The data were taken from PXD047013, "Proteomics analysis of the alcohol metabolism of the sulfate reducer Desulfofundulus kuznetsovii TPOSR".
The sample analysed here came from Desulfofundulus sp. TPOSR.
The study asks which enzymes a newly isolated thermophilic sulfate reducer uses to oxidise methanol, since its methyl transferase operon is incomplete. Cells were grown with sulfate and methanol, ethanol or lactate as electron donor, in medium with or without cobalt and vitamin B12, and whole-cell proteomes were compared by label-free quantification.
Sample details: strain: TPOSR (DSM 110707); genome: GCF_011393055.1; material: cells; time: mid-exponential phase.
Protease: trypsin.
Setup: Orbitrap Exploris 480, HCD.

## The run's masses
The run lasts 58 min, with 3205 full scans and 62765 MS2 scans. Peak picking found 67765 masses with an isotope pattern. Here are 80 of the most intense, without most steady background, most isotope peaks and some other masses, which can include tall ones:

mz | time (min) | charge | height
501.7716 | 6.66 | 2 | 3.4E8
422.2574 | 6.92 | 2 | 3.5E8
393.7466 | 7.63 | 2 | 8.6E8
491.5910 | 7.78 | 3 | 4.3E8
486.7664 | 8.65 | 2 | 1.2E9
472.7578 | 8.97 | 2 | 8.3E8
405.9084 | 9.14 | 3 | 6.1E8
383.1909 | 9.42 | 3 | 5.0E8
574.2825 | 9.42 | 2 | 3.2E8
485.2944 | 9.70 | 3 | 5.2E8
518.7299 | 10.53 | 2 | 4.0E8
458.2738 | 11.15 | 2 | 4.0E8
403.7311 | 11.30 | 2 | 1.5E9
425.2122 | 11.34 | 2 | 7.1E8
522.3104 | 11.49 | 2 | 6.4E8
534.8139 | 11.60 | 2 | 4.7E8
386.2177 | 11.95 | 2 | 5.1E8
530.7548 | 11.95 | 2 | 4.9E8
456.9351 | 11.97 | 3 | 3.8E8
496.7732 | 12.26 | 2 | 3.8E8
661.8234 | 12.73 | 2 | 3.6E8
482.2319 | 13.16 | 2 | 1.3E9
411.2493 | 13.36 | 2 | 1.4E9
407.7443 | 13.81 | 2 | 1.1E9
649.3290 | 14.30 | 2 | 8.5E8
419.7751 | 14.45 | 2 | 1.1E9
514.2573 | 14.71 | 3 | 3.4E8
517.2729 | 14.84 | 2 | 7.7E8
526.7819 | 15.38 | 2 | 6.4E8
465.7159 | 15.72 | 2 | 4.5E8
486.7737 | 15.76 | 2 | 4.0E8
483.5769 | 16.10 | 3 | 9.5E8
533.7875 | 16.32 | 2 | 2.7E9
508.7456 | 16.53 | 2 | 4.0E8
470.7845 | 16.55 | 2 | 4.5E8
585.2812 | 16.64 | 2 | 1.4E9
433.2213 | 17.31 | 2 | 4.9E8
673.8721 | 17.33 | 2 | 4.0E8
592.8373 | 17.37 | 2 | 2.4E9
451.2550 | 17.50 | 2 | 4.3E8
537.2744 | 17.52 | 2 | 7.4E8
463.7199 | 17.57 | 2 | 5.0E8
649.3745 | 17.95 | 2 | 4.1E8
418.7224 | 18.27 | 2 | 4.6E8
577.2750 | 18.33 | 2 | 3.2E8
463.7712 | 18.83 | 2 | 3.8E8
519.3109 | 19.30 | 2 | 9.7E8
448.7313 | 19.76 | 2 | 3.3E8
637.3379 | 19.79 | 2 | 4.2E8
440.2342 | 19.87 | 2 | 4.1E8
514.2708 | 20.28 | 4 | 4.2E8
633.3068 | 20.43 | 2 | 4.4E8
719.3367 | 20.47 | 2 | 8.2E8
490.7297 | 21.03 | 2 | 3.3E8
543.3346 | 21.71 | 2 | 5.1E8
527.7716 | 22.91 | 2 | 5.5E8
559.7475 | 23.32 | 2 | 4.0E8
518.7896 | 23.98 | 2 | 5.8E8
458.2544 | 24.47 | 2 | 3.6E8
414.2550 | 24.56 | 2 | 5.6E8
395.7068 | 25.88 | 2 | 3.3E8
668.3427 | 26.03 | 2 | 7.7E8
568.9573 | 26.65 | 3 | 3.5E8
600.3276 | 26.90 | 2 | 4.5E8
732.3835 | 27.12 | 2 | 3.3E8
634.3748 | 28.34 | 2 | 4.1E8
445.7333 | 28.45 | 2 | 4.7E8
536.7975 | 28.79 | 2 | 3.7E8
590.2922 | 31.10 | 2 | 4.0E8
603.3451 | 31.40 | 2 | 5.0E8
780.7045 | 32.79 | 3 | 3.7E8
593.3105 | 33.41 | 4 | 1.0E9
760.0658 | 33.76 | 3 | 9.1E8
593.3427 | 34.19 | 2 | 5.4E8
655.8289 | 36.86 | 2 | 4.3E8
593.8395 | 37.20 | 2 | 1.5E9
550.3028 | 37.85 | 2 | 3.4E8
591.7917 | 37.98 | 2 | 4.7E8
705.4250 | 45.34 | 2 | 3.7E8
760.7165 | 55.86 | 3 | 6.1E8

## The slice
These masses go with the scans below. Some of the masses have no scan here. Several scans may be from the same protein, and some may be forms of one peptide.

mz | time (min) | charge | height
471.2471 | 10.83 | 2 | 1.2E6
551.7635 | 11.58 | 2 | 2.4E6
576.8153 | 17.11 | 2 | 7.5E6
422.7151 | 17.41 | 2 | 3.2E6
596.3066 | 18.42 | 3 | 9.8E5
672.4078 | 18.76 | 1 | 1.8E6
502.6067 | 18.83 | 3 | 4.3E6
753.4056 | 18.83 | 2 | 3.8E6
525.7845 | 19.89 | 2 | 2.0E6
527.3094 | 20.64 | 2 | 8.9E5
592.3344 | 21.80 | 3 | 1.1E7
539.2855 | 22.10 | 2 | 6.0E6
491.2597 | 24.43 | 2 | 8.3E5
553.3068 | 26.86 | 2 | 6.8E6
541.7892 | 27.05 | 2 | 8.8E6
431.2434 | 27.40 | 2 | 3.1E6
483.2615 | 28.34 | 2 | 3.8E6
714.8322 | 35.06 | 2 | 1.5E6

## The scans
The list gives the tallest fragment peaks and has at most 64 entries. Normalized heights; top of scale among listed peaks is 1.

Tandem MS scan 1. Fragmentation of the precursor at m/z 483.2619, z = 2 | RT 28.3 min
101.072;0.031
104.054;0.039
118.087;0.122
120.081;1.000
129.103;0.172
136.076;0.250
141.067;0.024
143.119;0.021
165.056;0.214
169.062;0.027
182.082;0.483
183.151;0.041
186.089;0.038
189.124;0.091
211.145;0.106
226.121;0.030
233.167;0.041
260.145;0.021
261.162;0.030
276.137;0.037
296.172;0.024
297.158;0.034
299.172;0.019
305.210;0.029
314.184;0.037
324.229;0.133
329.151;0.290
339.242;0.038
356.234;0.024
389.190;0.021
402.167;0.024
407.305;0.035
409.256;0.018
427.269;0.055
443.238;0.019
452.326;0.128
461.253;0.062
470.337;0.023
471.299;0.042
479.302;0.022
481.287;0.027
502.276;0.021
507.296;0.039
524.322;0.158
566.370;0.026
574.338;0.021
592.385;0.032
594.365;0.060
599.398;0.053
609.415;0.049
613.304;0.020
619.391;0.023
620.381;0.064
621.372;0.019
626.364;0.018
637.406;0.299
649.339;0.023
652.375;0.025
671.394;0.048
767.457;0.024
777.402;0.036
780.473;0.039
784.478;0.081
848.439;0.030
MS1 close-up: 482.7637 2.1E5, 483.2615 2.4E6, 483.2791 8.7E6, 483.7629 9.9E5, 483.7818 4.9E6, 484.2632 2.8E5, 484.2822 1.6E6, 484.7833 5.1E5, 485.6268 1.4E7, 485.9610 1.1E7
Explained peaks: y1 at 118.087 | y2 at 189.124 | b2 at 260.145 | b3 at 389.190 | b4 at 502.276 | b5 at 649.339 | b6 at 777.402 | b7 at 848.439 | y3-H2O at 299.172 | imm(Q) at 101.072 | imm(M) at 104.054 | imm(F) at 120.081
Best candidate: MKELFQAV
Estimated confidence: leaning, 80%
Not ruled out: none close
Source protein: Molybdopterin molybdenumtransferase (SAMN02745219_01156, A0A1M6E9V3, Desulfofundulus thermosubterraneus), if the peptide is right

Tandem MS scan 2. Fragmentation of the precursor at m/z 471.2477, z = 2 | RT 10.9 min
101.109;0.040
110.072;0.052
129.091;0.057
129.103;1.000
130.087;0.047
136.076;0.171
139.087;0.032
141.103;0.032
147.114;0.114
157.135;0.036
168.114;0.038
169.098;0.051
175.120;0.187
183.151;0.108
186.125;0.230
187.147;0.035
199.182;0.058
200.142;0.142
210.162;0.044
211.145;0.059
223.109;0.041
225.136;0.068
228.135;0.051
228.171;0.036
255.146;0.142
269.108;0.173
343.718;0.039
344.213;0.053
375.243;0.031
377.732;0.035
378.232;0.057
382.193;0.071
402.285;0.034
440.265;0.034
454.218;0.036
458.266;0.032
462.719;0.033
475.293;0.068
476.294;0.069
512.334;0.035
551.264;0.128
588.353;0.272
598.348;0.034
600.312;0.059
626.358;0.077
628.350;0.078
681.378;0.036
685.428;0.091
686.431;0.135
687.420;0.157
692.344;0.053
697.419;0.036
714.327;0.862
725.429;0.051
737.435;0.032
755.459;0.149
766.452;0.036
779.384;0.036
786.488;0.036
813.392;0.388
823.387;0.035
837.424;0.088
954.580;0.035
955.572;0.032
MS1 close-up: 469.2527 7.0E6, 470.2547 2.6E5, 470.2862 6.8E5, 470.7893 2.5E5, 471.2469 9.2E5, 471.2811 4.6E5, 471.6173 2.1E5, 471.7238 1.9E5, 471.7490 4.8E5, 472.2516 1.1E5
Explained peaks: y1 at 175.120 | y4 at 551.264 | y5 at 714.327 | y6 at 813.392 | b2 at 228.171 | b2-H2O at 210.162 | b2-NH3 at 211.145 | a1 at 101.109 | imm(Y) at 136.076
Best candidate: KVYFNDR
Estimated confidence: fairly confident, 95%
Not ruled out: none close
Source protein: SsrA-binding protein (smpB, A0A1M6C5Y5, Desulfofundulus thermosubterraneus)

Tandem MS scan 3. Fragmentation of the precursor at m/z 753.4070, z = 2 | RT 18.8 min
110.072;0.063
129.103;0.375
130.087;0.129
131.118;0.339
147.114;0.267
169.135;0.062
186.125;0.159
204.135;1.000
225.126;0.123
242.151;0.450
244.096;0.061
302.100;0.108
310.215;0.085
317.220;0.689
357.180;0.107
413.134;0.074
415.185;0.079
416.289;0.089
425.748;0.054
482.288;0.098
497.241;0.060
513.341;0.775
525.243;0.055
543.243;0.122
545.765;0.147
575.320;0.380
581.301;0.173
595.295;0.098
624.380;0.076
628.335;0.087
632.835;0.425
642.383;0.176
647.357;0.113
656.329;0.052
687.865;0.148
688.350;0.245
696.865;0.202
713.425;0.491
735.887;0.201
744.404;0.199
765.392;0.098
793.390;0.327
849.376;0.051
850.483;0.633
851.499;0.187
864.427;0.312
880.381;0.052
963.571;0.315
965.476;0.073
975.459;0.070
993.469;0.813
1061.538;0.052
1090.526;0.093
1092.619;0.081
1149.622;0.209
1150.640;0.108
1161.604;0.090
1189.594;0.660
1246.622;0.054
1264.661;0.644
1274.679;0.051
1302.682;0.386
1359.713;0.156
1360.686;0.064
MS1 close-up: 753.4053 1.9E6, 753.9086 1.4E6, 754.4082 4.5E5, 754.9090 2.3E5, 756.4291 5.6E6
Explained peaks: y1 at 147.114 | y2 at 204.135 | y3 at 317.220 | y4 at 416.289 | y5 at 513.341 | y6 at 642.383 | y7 at 713.425 | y8 at 850.483 | y8(2+) at 425.748 | y9 at 963.571 | y9(2+) at 482.288 | y10 at 1092.619 | y11 at 1149.622 | y11(2+) at 575.320 | y12 at 1264.661 | y12(2+) at 632.835 | y13(2+) at 696.865 | b2 at 242.151 | b3 at 357.180 | b5 at 543.243 | b6 at 656.329 | b7 at 793.390 | b8 at 864.427 | b9 at 993.469 | b9(2+) at 497.241 | b10 at 1090.526 | b10(2+) at 545.765 | b11 at 1189.594 | b11(2+) at 595.295 | b12 at 1302.682 | b13 at 1359.713 | y1-H2O at 129.103 | y1-NH3 at 130.087 | y2-H2O at 186.125 | y6-H2O at 624.380 | y13-H2O(2+) at 687.865 | y13-NH3(2+) at 688.350 | b2-NH3 at 225.126 | b9-H2O at 975.459 | a6 at 628.335 | a7 at 765.392 | a9 at 965.476 | a11 at 1161.604 | a12 at 1274.679 | precursor-H2O(2+) at 744.404 | internal-QD at 244.096 | internal-DGE at 302.100 | internal-PVL at 310.215 | internal-DGEL at 415.185 | imm(H) at 110.072
Best candidate: LQDGELHAEPVLGK
Estimated confidence: confident, 99%
Not ruled out: none close
Source protein: Molybdopterin molybdenumtransferase (SAMN02745219_01156, A0A1M6E9V3, Desulfofundulus thermosubterraneus)

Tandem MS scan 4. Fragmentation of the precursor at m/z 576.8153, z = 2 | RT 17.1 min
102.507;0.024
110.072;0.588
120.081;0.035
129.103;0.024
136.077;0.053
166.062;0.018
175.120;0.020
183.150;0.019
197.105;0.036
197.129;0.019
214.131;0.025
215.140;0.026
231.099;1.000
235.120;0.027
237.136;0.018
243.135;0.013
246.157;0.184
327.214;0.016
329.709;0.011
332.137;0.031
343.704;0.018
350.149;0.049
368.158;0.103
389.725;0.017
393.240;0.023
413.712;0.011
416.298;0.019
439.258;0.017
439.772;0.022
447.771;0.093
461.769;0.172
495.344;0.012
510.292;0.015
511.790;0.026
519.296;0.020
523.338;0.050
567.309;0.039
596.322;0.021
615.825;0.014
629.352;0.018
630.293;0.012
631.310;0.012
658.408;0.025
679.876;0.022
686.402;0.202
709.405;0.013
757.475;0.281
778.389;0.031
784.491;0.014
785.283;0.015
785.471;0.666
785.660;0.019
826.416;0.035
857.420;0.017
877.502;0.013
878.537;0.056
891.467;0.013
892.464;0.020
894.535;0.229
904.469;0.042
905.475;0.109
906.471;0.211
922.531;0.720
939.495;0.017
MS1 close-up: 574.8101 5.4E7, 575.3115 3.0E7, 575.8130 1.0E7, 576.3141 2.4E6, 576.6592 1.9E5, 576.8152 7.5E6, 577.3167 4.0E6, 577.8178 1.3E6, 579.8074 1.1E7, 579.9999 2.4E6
Explained peaks: y2 at 231.099 | y3 at 368.158 | y5 at 630.293 | y7 at 826.416 | y7(2+) at 413.712 | y8 at 939.495 | b2 at 214.131 | b3 at 327.214 | b5 at 523.338 | b6 at 686.402 | b6(2+) at 343.704 | b7 at 785.471 | b7(2+) at 393.240 | b8 at 922.531 | b8(2+) at 461.769 | b9(2+) at 510.292 | y3-H2O at 350.149 | b2-NH3 at 197.105 | a5 at 495.344 | a6 at 658.408 | a7 at 757.475 | a8 at 894.535 | internal-PV at 197.129 | internal-HP at 235.120 | internal-VH at 237.136 | internal-PVYVH at 596.322 | imm(H) at 110.072 | imm(Y) at 136.077
Best candidate: GRLPVYVHPD
Estimated confidence: confident, 99%
Not ruled out: none close
Source protein: 7,8-dihydropterin-6-yl-methyl-4-(Beta-D-ribofuranosyl)aminobenzene 5'-phosphate synthase (SAMN02745219_02672, A0A1M6JQZ3, Desulfofundulus thermosubterraneus)

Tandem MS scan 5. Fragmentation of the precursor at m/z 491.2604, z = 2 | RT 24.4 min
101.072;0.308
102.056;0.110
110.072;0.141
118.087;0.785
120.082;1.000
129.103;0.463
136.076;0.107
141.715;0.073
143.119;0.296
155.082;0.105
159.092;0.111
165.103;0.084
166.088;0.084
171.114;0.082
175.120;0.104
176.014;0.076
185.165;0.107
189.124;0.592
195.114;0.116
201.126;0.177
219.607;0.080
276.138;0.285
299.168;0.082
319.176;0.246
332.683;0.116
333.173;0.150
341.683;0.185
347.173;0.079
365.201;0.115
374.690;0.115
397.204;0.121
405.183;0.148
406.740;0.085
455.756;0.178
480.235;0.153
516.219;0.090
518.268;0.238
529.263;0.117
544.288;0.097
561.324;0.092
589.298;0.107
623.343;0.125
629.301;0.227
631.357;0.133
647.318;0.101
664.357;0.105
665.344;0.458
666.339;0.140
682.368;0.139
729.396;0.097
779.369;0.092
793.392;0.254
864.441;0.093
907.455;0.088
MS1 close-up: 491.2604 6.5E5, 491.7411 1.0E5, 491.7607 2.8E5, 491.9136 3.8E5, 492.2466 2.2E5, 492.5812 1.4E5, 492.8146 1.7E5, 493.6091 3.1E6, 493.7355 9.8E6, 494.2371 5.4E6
Explained peaks: y1 at 118.087 | y2 at 189.124 | b2 at 276.138 | b3 at 405.183 | b4 at 518.268 | b5 at 665.344 | b5(2+) at 333.173 | b6 at 793.392 | b6(2+) at 397.204 | b7 at 864.441 | y2-H2O at 171.114 | b5-H2O at 647.318 | b6-CH4SO at 729.396 | internal-FQA at 347.173 | imm(Q) at 101.072 | imm(E) at 102.056 | imm(F) at 120.082
Best candidate: M(+15.99)KELFQAV
Estimated confidence: confident, 99%
Not ruled out: none close
Source protein: Molybdopterin molybdenumtransferase (SAMN02745219_01156, A0A1M6E9V3, Desulfofundulus thermosubterraneus)

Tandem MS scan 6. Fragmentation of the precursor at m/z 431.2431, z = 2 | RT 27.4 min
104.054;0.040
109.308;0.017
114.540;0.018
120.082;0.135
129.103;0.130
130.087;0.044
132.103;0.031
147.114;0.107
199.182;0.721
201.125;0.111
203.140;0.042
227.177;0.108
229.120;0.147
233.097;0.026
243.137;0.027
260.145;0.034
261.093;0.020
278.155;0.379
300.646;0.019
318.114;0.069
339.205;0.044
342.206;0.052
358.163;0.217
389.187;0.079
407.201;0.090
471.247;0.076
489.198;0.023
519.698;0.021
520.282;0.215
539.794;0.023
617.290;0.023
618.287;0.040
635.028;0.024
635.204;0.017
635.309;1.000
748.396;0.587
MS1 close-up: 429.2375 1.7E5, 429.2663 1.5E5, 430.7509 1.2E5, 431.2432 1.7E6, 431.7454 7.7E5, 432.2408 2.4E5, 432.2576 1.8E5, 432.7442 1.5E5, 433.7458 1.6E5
Explained peaks: y1 at 147.114 | y2 at 278.155 | y3 at 407.201 | y4 at 520.282 | y5 at 635.309 | y6 at 748.396 | b2 at 227.177 | b3 at 342.206 | y1-H2O at 129.103 | y1-NH3 at 130.087 | y2-H2O at 260.145 | y3-H2O at 389.187 | y5-NH3 at 618.287 | a2 at 199.182 | internal-LD-CO at 201.125 | internal-LD at 229.120 | internal-EM-CO at 233.097 | internal-LE at 243.137 | internal-EM at 261.093 | internal-DLE at 358.163 | internal-LDLE at 471.247 | imm(M) at 104.054
Best candidate: LLDLEMK
Estimated confidence: fairly confident, 95%
Not ruled out: none close
Source protein: Peptide chain release factor 2 (prfB, A0A1M6BZA1, Desulfofundulus thermosubterraneus)

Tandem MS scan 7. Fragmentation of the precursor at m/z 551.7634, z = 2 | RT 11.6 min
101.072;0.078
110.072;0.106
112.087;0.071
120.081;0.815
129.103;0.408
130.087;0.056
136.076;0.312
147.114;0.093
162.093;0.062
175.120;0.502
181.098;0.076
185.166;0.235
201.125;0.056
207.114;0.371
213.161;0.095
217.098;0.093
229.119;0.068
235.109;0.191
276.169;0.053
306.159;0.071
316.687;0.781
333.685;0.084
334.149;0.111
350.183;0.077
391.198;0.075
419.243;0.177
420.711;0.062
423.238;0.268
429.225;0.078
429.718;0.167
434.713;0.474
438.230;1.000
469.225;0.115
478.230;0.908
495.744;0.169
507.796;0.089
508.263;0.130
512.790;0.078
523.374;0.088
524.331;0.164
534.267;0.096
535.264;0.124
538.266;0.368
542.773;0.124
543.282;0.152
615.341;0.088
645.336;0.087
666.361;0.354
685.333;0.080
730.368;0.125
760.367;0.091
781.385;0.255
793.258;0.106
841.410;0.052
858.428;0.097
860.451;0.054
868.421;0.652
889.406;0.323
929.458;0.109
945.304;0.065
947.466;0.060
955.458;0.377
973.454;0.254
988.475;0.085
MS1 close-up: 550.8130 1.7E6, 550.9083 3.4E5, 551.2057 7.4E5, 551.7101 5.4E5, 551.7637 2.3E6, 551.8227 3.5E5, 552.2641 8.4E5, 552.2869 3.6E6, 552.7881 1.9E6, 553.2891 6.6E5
Explained peaks: y1 at 175.120 | y2 at 276.169 | y3 at 423.238 | y4 at 538.266 | y5 at 666.361 | y5(2+) at 333.685 | y6 at 781.385 | y6(2+) at 391.198 | y7 at 868.421 | y7(2+) at 434.713 | y8 at 955.458 | y8(2+) at 478.230 | b2 at 235.109 | y8-H2O(2+) at 469.225 | b2-H2O at 217.098 | a2 at 207.114 | imm(R-NH3) at 112.087 | imm(F) at 120.081
Best candidate: FSSDKDFTR
Estimated confidence: confident, 99%
Not ruled out: none close
Source protein: non-specific serine/threonine protein kinase (SAMN02745219_00459, A0A1M6BP58, Desulfofundulus thermosubterraneus)

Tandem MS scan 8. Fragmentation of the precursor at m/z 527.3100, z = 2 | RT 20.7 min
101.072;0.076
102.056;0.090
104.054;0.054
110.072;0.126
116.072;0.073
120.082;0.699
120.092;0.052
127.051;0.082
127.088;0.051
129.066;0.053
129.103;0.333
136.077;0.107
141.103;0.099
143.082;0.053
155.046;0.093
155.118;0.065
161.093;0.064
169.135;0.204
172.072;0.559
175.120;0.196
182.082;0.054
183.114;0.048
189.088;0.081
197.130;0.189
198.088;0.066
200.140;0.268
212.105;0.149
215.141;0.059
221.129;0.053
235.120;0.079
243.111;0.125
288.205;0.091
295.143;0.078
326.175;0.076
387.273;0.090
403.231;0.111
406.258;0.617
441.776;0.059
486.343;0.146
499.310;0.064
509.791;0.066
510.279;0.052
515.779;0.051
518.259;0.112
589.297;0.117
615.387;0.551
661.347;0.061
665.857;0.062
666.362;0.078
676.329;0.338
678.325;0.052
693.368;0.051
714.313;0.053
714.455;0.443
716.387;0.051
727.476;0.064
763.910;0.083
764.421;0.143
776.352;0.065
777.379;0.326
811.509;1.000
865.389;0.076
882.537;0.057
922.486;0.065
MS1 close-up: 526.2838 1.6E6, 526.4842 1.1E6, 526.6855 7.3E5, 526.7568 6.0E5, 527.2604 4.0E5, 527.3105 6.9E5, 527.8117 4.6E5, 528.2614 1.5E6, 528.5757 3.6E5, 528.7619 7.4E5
Explained peaks: y1 at 175.120 | y2 at 288.205 | y3 at 387.273 | y4 at 486.343 | y5 at 615.387 | y6 at 714.455 | y7 at 811.509 | y7(2+) at 406.258 | y8 at 882.537 | y8(2+) at 441.776 | b2 at 172.072 | b3 at 243.111 | b2-NH3 at 155.046 | internal-PV-CO at 169.135 | internal-PV at 197.130 | internal-PVE at 326.175 | imm(E) at 102.056
Best candidate: GNAPVEVVIR
Estimated confidence: confident, 99%
Not ruled out: none close
Source protein: WYL domain-containing protein (GFC01_00025, A0A6N7ILZ5, Desulfofundulus thermobenzoicus)

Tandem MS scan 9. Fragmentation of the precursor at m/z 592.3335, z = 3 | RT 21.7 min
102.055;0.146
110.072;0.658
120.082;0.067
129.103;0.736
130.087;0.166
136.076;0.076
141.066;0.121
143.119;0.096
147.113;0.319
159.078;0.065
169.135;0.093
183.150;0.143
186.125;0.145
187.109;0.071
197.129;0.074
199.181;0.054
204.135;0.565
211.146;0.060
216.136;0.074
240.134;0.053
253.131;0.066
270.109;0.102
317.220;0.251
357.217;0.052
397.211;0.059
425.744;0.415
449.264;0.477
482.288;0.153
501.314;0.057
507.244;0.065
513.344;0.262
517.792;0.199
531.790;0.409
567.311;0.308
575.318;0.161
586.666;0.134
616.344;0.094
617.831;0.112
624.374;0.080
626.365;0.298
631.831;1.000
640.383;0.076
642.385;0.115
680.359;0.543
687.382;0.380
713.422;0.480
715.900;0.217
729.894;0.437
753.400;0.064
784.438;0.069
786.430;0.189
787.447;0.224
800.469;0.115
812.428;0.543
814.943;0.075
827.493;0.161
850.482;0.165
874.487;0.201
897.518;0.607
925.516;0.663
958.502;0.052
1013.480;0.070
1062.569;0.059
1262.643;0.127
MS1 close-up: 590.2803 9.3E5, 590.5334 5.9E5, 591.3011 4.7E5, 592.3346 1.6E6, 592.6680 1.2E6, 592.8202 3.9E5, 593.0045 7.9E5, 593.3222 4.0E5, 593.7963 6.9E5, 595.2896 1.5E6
Against scan 3, the neutral mass is about 269.18 Da heavier. Recurring here: that scan's y3, y5, y6, y7, y8, y8(2+), y9(2+) and y11(2+). Moved by the same mass: that scan's b3 to 626.365 (b5 here), b5 to 812.428 (b7 here), b6 to 925.516 (b8 here), b7 to 1062.569 (b9 here), b9 to 1262.643 (b11 here).
Explained peaks: y1 at 147.113 | y2 at 204.135 | y3 at 317.220 | y5 at 513.344 | y6 at 642.385 | y7 at 713.422 | y7(2+) at 357.217 | y8 at 850.482 | y8(2+) at 425.744 | y9(2+) at 482.288 | y11(2+) at 575.318 | y14(2+) at 753.400 | b5 at 626.365 | b7 at 812.428 | b8 at 925.516 | b9 at 1062.569 | b9(2+) at 531.790 | b10(2+) at 567.311 | b11 at 1262.643 | b11(2+) at 631.831 | b12(2+) at 680.359 | b13(2+) at 729.894 | b14(2+) at 786.430 | b15(2+) at 814.943 | y1-H2O at 129.103 | y1-NH3 at 130.087 | y2-H2O at 186.125 | y2-NH3 at 187.109 | y6-H2O at 624.374 | a7 at 784.438 | a8 at 897.518 | precursor-NH3(3+) at 586.666 | internal-PV-CO at 169.135 | internal-PV at 197.129 | internal-AEPV at 397.211 | imm(E) at 102.055 | imm(H) at 110.072
Best candidate: LRLQDGELHAEPVLGK
Estimated confidence: confident, 99%
Not ruled out: none close
Source protein: Molybdopterin molybdenumtransferase (SAMN02745219_01156, A0A1M6E9V3, Desulfofundulus thermosubterraneus)

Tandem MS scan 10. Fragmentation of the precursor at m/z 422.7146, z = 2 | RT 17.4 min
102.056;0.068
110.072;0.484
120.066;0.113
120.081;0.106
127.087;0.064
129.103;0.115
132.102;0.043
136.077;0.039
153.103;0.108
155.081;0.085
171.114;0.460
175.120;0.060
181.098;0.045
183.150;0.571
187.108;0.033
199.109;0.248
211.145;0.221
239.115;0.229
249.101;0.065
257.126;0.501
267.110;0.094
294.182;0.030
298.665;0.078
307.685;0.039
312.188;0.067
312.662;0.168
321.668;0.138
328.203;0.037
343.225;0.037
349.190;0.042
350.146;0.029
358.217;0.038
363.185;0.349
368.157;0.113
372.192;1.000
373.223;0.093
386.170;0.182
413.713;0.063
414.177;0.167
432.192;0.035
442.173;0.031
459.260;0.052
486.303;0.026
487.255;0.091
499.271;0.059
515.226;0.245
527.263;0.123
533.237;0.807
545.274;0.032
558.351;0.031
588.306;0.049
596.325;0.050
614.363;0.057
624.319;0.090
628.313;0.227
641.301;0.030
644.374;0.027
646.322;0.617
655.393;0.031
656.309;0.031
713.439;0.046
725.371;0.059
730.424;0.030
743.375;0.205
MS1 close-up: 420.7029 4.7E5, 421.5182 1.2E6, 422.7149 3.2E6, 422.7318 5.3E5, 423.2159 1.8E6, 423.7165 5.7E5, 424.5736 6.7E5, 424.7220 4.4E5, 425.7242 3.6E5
Explained peaks: y1 at 120.066 | y2 at 257.126 | y3 at 386.170 | y4 at 533.237 | y5 at 646.322 | y6 at 743.375 | y6(2+) at 372.192 | b2 at 199.109 | b4 at 459.260 | b5 at 588.306 | b6 at 725.371 | b6(2+) at 363.185 | y1-H2O at 102.056 | y2-H2O at 239.115 | y3-H2O at 368.157 | y4-H2O at 515.226 | y5-H2O at 628.313 | b2-H2O at 181.098 | b3-H2O at 294.182 | a2 at 171.114 | precursor-H2O(2+) at 413.713 | internal-PI-CO at 183.150 | internal-PI at 211.145 | internal-EH-H2O at 249.101 | internal-EH at 267.110 | internal-FEH at 414.177 | internal-PIFE at 487.255 | internal-IFEH at 527.263 | internal-PIFEH at 624.319 | imm(H) at 110.072 | imm(F) at 120.081
Best candidate: TPIFEHT
Estimated confidence: confident, 99%
Not ruled out: none close
Source protein: Histidine--tRNA ligase (hisS, A0A1M6IEE6, Desulfofundulus thermosubterraneus)

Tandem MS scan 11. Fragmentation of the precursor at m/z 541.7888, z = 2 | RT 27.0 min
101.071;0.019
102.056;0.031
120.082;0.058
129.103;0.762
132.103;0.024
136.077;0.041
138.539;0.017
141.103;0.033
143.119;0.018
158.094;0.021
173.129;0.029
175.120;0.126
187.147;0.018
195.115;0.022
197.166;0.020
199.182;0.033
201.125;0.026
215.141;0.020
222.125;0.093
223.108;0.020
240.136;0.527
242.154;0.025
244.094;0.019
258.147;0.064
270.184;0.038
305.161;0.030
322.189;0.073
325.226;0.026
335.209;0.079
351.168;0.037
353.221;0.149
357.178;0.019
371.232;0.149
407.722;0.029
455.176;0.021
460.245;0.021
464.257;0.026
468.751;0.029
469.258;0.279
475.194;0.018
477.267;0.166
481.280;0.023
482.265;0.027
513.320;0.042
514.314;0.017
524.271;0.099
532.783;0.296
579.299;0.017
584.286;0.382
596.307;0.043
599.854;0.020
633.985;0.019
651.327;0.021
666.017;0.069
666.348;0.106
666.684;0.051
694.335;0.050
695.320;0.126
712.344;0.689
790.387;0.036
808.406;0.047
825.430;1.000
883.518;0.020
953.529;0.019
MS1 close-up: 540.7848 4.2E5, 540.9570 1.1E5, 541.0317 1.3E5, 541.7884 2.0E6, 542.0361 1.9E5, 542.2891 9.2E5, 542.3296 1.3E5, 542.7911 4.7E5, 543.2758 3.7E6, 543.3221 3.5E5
Explained peaks: y1 at 175.120 | y2 at 322.189 | y3 at 469.258 | y4 at 584.286 | y5 at 712.344 | y6 at 825.430 | y7 at 953.529 | y7(2+) at 477.267 | b2 at 258.147 | b3 at 371.232 | y1-NH3 at 158.094 | y2-NH3 at 305.161 | y5-H2O at 694.335 | y5-NH3 at 695.320 | y6-NH3 at 808.406 | y7-NH3(2+) at 468.751 | b2-H2O at 240.136 | b3-H2O at 353.221 | b4-H2O at 481.280 | b4-NH3 at 482.265 | b5-H2O at 596.307 | a1 at 102.056 | precursor-H2O(2+) at 532.783 | internal-LQ at 242.154 | internal-QD at 244.094 | internal-LQD at 357.178 | imm(Q) at 101.071 | imm(F) at 120.082
Best candidate: EKLQDFFR
Estimated confidence: confident, 99%
Not ruled out: none close
Source protein: Histidine--tRNA ligase (hisS, A0A1M6IEE6, Desulfofundulus thermosubterraneus)

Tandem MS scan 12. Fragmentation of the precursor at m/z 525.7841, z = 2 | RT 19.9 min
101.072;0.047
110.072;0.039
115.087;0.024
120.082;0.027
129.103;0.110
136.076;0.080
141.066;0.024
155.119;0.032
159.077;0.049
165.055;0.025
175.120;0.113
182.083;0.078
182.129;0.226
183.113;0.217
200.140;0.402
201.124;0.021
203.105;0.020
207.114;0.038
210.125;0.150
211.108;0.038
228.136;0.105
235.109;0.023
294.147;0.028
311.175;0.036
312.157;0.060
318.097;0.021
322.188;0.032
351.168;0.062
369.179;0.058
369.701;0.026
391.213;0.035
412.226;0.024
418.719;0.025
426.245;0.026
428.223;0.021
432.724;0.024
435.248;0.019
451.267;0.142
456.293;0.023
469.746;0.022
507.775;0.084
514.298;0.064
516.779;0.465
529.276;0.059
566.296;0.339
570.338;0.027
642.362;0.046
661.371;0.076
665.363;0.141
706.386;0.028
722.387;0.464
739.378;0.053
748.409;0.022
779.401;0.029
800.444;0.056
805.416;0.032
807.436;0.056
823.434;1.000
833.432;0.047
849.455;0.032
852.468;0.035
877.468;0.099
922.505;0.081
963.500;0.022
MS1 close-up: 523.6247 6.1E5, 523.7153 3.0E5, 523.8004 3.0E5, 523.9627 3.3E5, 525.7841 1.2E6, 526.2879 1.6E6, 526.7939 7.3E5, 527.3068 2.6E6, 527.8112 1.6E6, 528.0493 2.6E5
Explained peaks: y1 at 182.083 | y3 at 451.267 | y4 at 566.296 | y5 at 665.363 | y6 at 722.387 | y7 at 823.434 | y7(2+) at 412.226 | y8 at 922.505 | b2 at 228.136 | b8(2+) at 435.248 | y7-H2O at 805.416 | b2-H2O at 210.125 | b2-NH3 at 211.108 | b3-H2O at 311.175 | b3-NH3 at 312.157 | b4-NH3 at 369.179 | b7-NH3 at 739.378 | b7-H2O(2+) at 369.701 | b8-NH3 at 852.468 | b8-H2O(2+) at 426.245 | a1 at 101.072 | a2 at 200.140 | precursor-H2O(2+) at 516.779 | internal-TG-H2O at 141.066 | internal-TG at 159.077 | internal-VT-H2O at 183.113 | internal-VT at 201.124 | imm(Y) at 136.076
Best candidate: QVTGVDRIY
Estimated confidence: confident, 99%
Not ruled out: none close
Source protein: 7,8-dihydropterin-6-yl-methyl-4-(Beta-D-ribofuranosyl)aminobenzene 5'-phosphate synthase (SAMN02745219_02672, A0A1M6JQZ3, Desulfofundulus thermosubterraneus)

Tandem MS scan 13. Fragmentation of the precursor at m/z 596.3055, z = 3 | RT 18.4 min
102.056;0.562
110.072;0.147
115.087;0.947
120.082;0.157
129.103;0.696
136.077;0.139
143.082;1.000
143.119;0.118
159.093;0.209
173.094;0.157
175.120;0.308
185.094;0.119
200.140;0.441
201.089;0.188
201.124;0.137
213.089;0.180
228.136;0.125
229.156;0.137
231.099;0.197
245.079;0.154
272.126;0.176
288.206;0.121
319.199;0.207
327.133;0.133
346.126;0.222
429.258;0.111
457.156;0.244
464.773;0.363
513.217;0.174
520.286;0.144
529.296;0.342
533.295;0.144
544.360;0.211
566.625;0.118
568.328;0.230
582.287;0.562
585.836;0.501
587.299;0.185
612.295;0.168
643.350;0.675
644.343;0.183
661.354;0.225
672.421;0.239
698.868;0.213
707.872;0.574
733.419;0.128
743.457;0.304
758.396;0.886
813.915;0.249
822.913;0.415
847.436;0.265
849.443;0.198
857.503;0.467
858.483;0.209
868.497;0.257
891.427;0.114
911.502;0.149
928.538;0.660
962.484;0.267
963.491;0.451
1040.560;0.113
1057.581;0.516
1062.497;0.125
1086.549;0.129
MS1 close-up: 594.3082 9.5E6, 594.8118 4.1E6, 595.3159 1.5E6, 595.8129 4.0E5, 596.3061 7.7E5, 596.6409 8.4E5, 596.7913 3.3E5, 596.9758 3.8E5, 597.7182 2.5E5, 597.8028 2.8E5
Explained peaks: y1 at 175.120 | y2 at 288.206 | y4 at 544.360 | y5 at 672.421 | y6 at 743.457 | y7 at 857.503 | y7(2+) at 429.258 | y8 at 928.538 | y8(2+) at 464.773 | y9 at 1057.581 | y9(2+) at 529.296 | y10(2+) at 585.836 | y11(2+) at 643.350 | y12(2+) at 707.872 | y13(2+) at 758.396 | y14(2+) at 822.913 | b2 at 143.082 | b3 at 272.126 | y3-NH3(2+) at 200.140 | y9-NH3 at 1040.560 | y9-H2O(2+) at 520.286 | y12-H2O(2+) at 698.868 | y14-H2O(2+) at 813.915 | a2 at 115.087 | internal-AE-CO at 173.094 | internal-AE at 201.089 | internal-ET-H2O at 213.089 | internal-ET at 231.099 | internal-ED at 245.079 | internal-TED at 346.126 | imm(E) at 102.056
Best candidate: AAETEDLEANAQQKLR
Estimated confidence: confident, 99%
Not ruled out: none close
Source protein: Coenzyme A biosynthesis bifunctional protein CoaBC (coaBC, A0A1M6BQP6, Desulfofundulus thermosubterraneus)

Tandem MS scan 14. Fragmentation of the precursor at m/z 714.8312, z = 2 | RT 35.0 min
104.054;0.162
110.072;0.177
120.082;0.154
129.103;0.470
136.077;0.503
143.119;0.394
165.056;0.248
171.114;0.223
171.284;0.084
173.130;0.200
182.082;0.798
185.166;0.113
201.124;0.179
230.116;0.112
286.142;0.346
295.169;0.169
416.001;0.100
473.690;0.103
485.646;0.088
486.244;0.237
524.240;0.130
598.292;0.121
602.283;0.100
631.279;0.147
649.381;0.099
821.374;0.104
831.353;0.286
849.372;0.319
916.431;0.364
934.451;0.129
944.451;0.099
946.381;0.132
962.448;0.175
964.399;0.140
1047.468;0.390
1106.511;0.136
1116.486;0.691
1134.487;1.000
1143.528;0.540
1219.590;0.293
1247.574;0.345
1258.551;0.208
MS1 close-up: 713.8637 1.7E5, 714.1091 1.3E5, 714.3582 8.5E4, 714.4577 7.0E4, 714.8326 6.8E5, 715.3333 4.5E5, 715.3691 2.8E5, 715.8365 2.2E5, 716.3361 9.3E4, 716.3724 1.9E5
Explained peaks: y1 at 182.082 | y2 at 295.169 | y9 at 1143.528 | y10 at 1258.551 | b2 at 171.114 | b3 at 286.142 | b8 at 916.431 | b9 at 1047.468 | b9(2+) at 524.240 | b10 at 1134.487 | b11 at 1247.574 | b10-H2O at 1116.486 | a2 at 143.119 | a11 at 1219.590 | internal-SL-CO at 173.130 | internal-SL at 201.124 | imm(M) at 104.054 | imm(F) at 120.082 | imm(Y) at 136.077
Best candidate: VADPFRDDMSLY
Estimated confidence: confident, 99%
Not ruled out: none close
Source protein: 7,8-dihydropterin-6-yl-methyl-4-(Beta-D-ribofuranosyl)aminobenzene 5'-phosphate synthase (SAMN02745219_02672, A0A1M6JQZ3, Desulfofundulus thermosubterraneus)

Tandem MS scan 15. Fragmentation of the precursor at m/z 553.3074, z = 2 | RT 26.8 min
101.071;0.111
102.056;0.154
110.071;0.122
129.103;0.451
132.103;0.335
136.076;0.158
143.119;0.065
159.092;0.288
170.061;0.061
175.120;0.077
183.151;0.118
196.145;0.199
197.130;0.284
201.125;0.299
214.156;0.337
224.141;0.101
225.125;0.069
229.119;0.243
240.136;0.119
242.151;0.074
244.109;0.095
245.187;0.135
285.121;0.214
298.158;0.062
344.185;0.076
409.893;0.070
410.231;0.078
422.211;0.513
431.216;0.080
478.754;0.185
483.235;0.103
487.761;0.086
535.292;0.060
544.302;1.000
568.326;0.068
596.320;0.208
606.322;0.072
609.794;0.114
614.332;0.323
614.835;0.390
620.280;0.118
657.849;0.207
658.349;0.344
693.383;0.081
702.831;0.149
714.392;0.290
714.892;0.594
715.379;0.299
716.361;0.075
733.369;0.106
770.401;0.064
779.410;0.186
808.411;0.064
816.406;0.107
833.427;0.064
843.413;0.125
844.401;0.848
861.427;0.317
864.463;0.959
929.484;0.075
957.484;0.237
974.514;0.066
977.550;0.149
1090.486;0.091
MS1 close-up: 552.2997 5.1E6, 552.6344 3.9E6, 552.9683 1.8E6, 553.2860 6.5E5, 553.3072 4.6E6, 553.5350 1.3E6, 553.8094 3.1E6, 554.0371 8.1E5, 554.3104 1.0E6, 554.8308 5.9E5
Explained peaks: y1 at 132.103 | y2 at 245.187 | y7 at 864.463 | y8 at 977.550 | b2 at 242.151 | b7 at 861.427 | b7(2+) at 431.216 | b8 at 974.514 | b8(2+) at 487.761 | b2-H2O at 224.141 | b2-NH3 at 225.125 | b7-H2O at 843.413 | b7-NH3 at 844.401 | b7-H2O(2+) at 422.211 | b8-NH3 at 957.484 | b8-H2O(2+) at 478.754 | a1 at 101.071 | a2 at 214.156 | a7 at 833.427 | precursor-H2O(2+) at 544.302 | imm(E) at 102.056 | imm(Y) at 136.076
Best candidate: QLGNRYEIL
Estimated confidence: confident, 98%
Not ruled out: none close
Source protein: a variant or close relative of non-specific serine/threonine protein kinase (SAMN02745219_00459, A0A1M6BP58, Desulfofundulus thermosubterraneus)

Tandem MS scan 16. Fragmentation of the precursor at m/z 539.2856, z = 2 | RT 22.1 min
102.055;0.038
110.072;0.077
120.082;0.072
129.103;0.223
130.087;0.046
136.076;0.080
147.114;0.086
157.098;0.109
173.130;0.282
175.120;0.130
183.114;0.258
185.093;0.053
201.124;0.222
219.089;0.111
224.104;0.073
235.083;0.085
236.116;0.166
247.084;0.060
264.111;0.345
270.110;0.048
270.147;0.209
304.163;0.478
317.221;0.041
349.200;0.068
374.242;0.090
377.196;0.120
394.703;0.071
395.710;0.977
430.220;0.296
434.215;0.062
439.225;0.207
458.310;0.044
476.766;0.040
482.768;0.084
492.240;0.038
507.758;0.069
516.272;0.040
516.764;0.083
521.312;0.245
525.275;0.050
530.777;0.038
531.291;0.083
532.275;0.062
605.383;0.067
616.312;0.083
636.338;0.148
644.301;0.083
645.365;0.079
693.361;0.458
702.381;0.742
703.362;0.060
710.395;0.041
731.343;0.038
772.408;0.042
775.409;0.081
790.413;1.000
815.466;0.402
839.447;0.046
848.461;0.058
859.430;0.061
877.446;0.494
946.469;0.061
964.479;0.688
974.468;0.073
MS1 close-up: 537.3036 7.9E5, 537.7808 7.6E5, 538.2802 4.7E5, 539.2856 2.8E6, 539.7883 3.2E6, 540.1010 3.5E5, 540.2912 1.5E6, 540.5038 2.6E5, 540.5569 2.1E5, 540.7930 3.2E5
Explained peaks: y1 at 147.114 | y3 at 317.221 | y4 at 374.242 | y5 at 521.312 | y6 at 636.338 | y7 at 693.361 | y8 at 790.413 | y8(2+) at 395.710 | y9 at 877.446 | y9(2+) at 439.225 | y10 at 964.479 | b2 at 201.124 | y1-H2O at 129.103 | y1-NH3 at 130.087 | y8-H2O at 772.408 | y9-H2O at 859.430 | y9-H2O(2+) at 430.220 | y10-H2O at 946.469 | b2-H2O at 183.114 | b3-H2O at 270.147 | a2 at 173.130 | precursor-NH3(2+) at 530.777 | internal-SP-CO at 157.098 | internal-SP at 185.093 | internal-PGD at 270.110 | imm(F) at 120.082
Best candidate: ISSPGDFGGLK
Estimated confidence: confident, 99%
Not ruled out: none close
Source protein: Coenzyme A biosynthesis bifunctional protein CoaBC (coaBC, A0A1M6BQP6, Desulfofundulus thermosubterraneus)

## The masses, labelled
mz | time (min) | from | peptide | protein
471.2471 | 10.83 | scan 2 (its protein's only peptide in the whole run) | KVYFNDR | smpB (rests on one peptide)
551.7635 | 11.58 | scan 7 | FSSDKDFTR | non-specific serine/threonine protein kinase (A0A1M6BP58)
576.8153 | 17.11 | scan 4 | GRLPVYVHPD | 7,8-dihydropterin-6-yl-methyl-4-(Beta-D-ribofuranosyl)aminobenzene 5'-phosphate synthase (A0A1M6JQZ3)
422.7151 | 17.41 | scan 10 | TPIFEHT | hisS
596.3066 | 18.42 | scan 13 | AAETEDLEANAQQKLR | coaBC
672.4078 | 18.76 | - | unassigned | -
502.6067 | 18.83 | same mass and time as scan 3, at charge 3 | LQDGELHAEPVLGK | Molybdopterin molybdenumtransferase (A0A1M6E9V3)
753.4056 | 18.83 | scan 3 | LQDGELHAEPVLGK | Molybdopterin molybdenumtransferase (A0A1M6E9V3)
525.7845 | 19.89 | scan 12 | QVTGVDRIY | 7,8-dihydropterin-6-yl-methyl-4-(Beta-D-ribofuranosyl)aminobenzene 5'-phosphate synthase (A0A1M6JQZ3)
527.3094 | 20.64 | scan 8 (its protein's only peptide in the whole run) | GNAPVEVVIR | WYL domain-containing protein (A0A6N7ILZ5) (rests on one peptide)
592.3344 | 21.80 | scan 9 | LRLQDGELHAEPVLGK | Molybdopterin molybdenumtransferase (A0A1M6E9V3)
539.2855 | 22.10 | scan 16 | ISSPGDFGGLK | coaBC
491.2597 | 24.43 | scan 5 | M(+15.99)KELFQAV | Molybdopterin molybdenumtransferase (A0A1M6E9V3)
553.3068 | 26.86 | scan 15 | QLGNRYEIL | a variant or close relative of non-specific serine/threonine protein kinase (A0A1M6BP58)
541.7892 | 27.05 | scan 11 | EKLQDFFR | hisS
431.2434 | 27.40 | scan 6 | LLDLEMK | prfB
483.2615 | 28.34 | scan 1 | MKELFQAV (uncertain) | Molybdopterin molybdenumtransferase (A0A1M6E9V3), if the peptide is right
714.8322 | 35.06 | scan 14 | VADPFRDDMSLY | 7,8-dihydropterin-6-yl-methyl-4-(Beta-D-ribofuranosyl)aminobenzene 5'-phosphate synthase (A0A1M6JQZ3)

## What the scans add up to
- Scans 3, 5 and 9: 3 peptides of Molybdopterin molybdenumtransferase (SAMN02745219_01156, A0A1M6E9V3, Desulfofundulus thermosubterraneus). These scans cover residues 1-8 and 361-376 of its 410 residues. Scan 1 may belong here too.
- Scans 4, 12 and 14: 3 peptides of 7,8-dihydropterin-6-yl-methyl-4-(Beta-D-ribofuranosyl)aminobenzene 5'-phosphate synthase (SAMN02745219_02672, A0A1M6JQZ3, Desulfofundulus thermosubterraneus). These scans cover residues 83-92, 164-175 and 202-210 of its 282 residues.
- Scans 7 and 15: 2 peptides of non-specific serine/threonine protein kinase (SAMN02745219_00459, A0A1M6BP58, Desulfofundulus thermosubterraneus) or of its close relatives.
- Scans 10 and 11: 2 peptides of Histidine--tRNA ligase (hisS, A0A1M6IEE6, Desulfofundulus thermosubterraneus). These scans cover residues 41-47 and 177-184 of its 424 residues.
- Scans 13 and 16: 2 peptides of Coenzyme A biosynthesis bifunctional protein CoaBC (coaBC, A0A1M6BQP6, Desulfofundulus thermosubterraneus). These scans cover residues 179-189 and 324-339 of its 402 residues.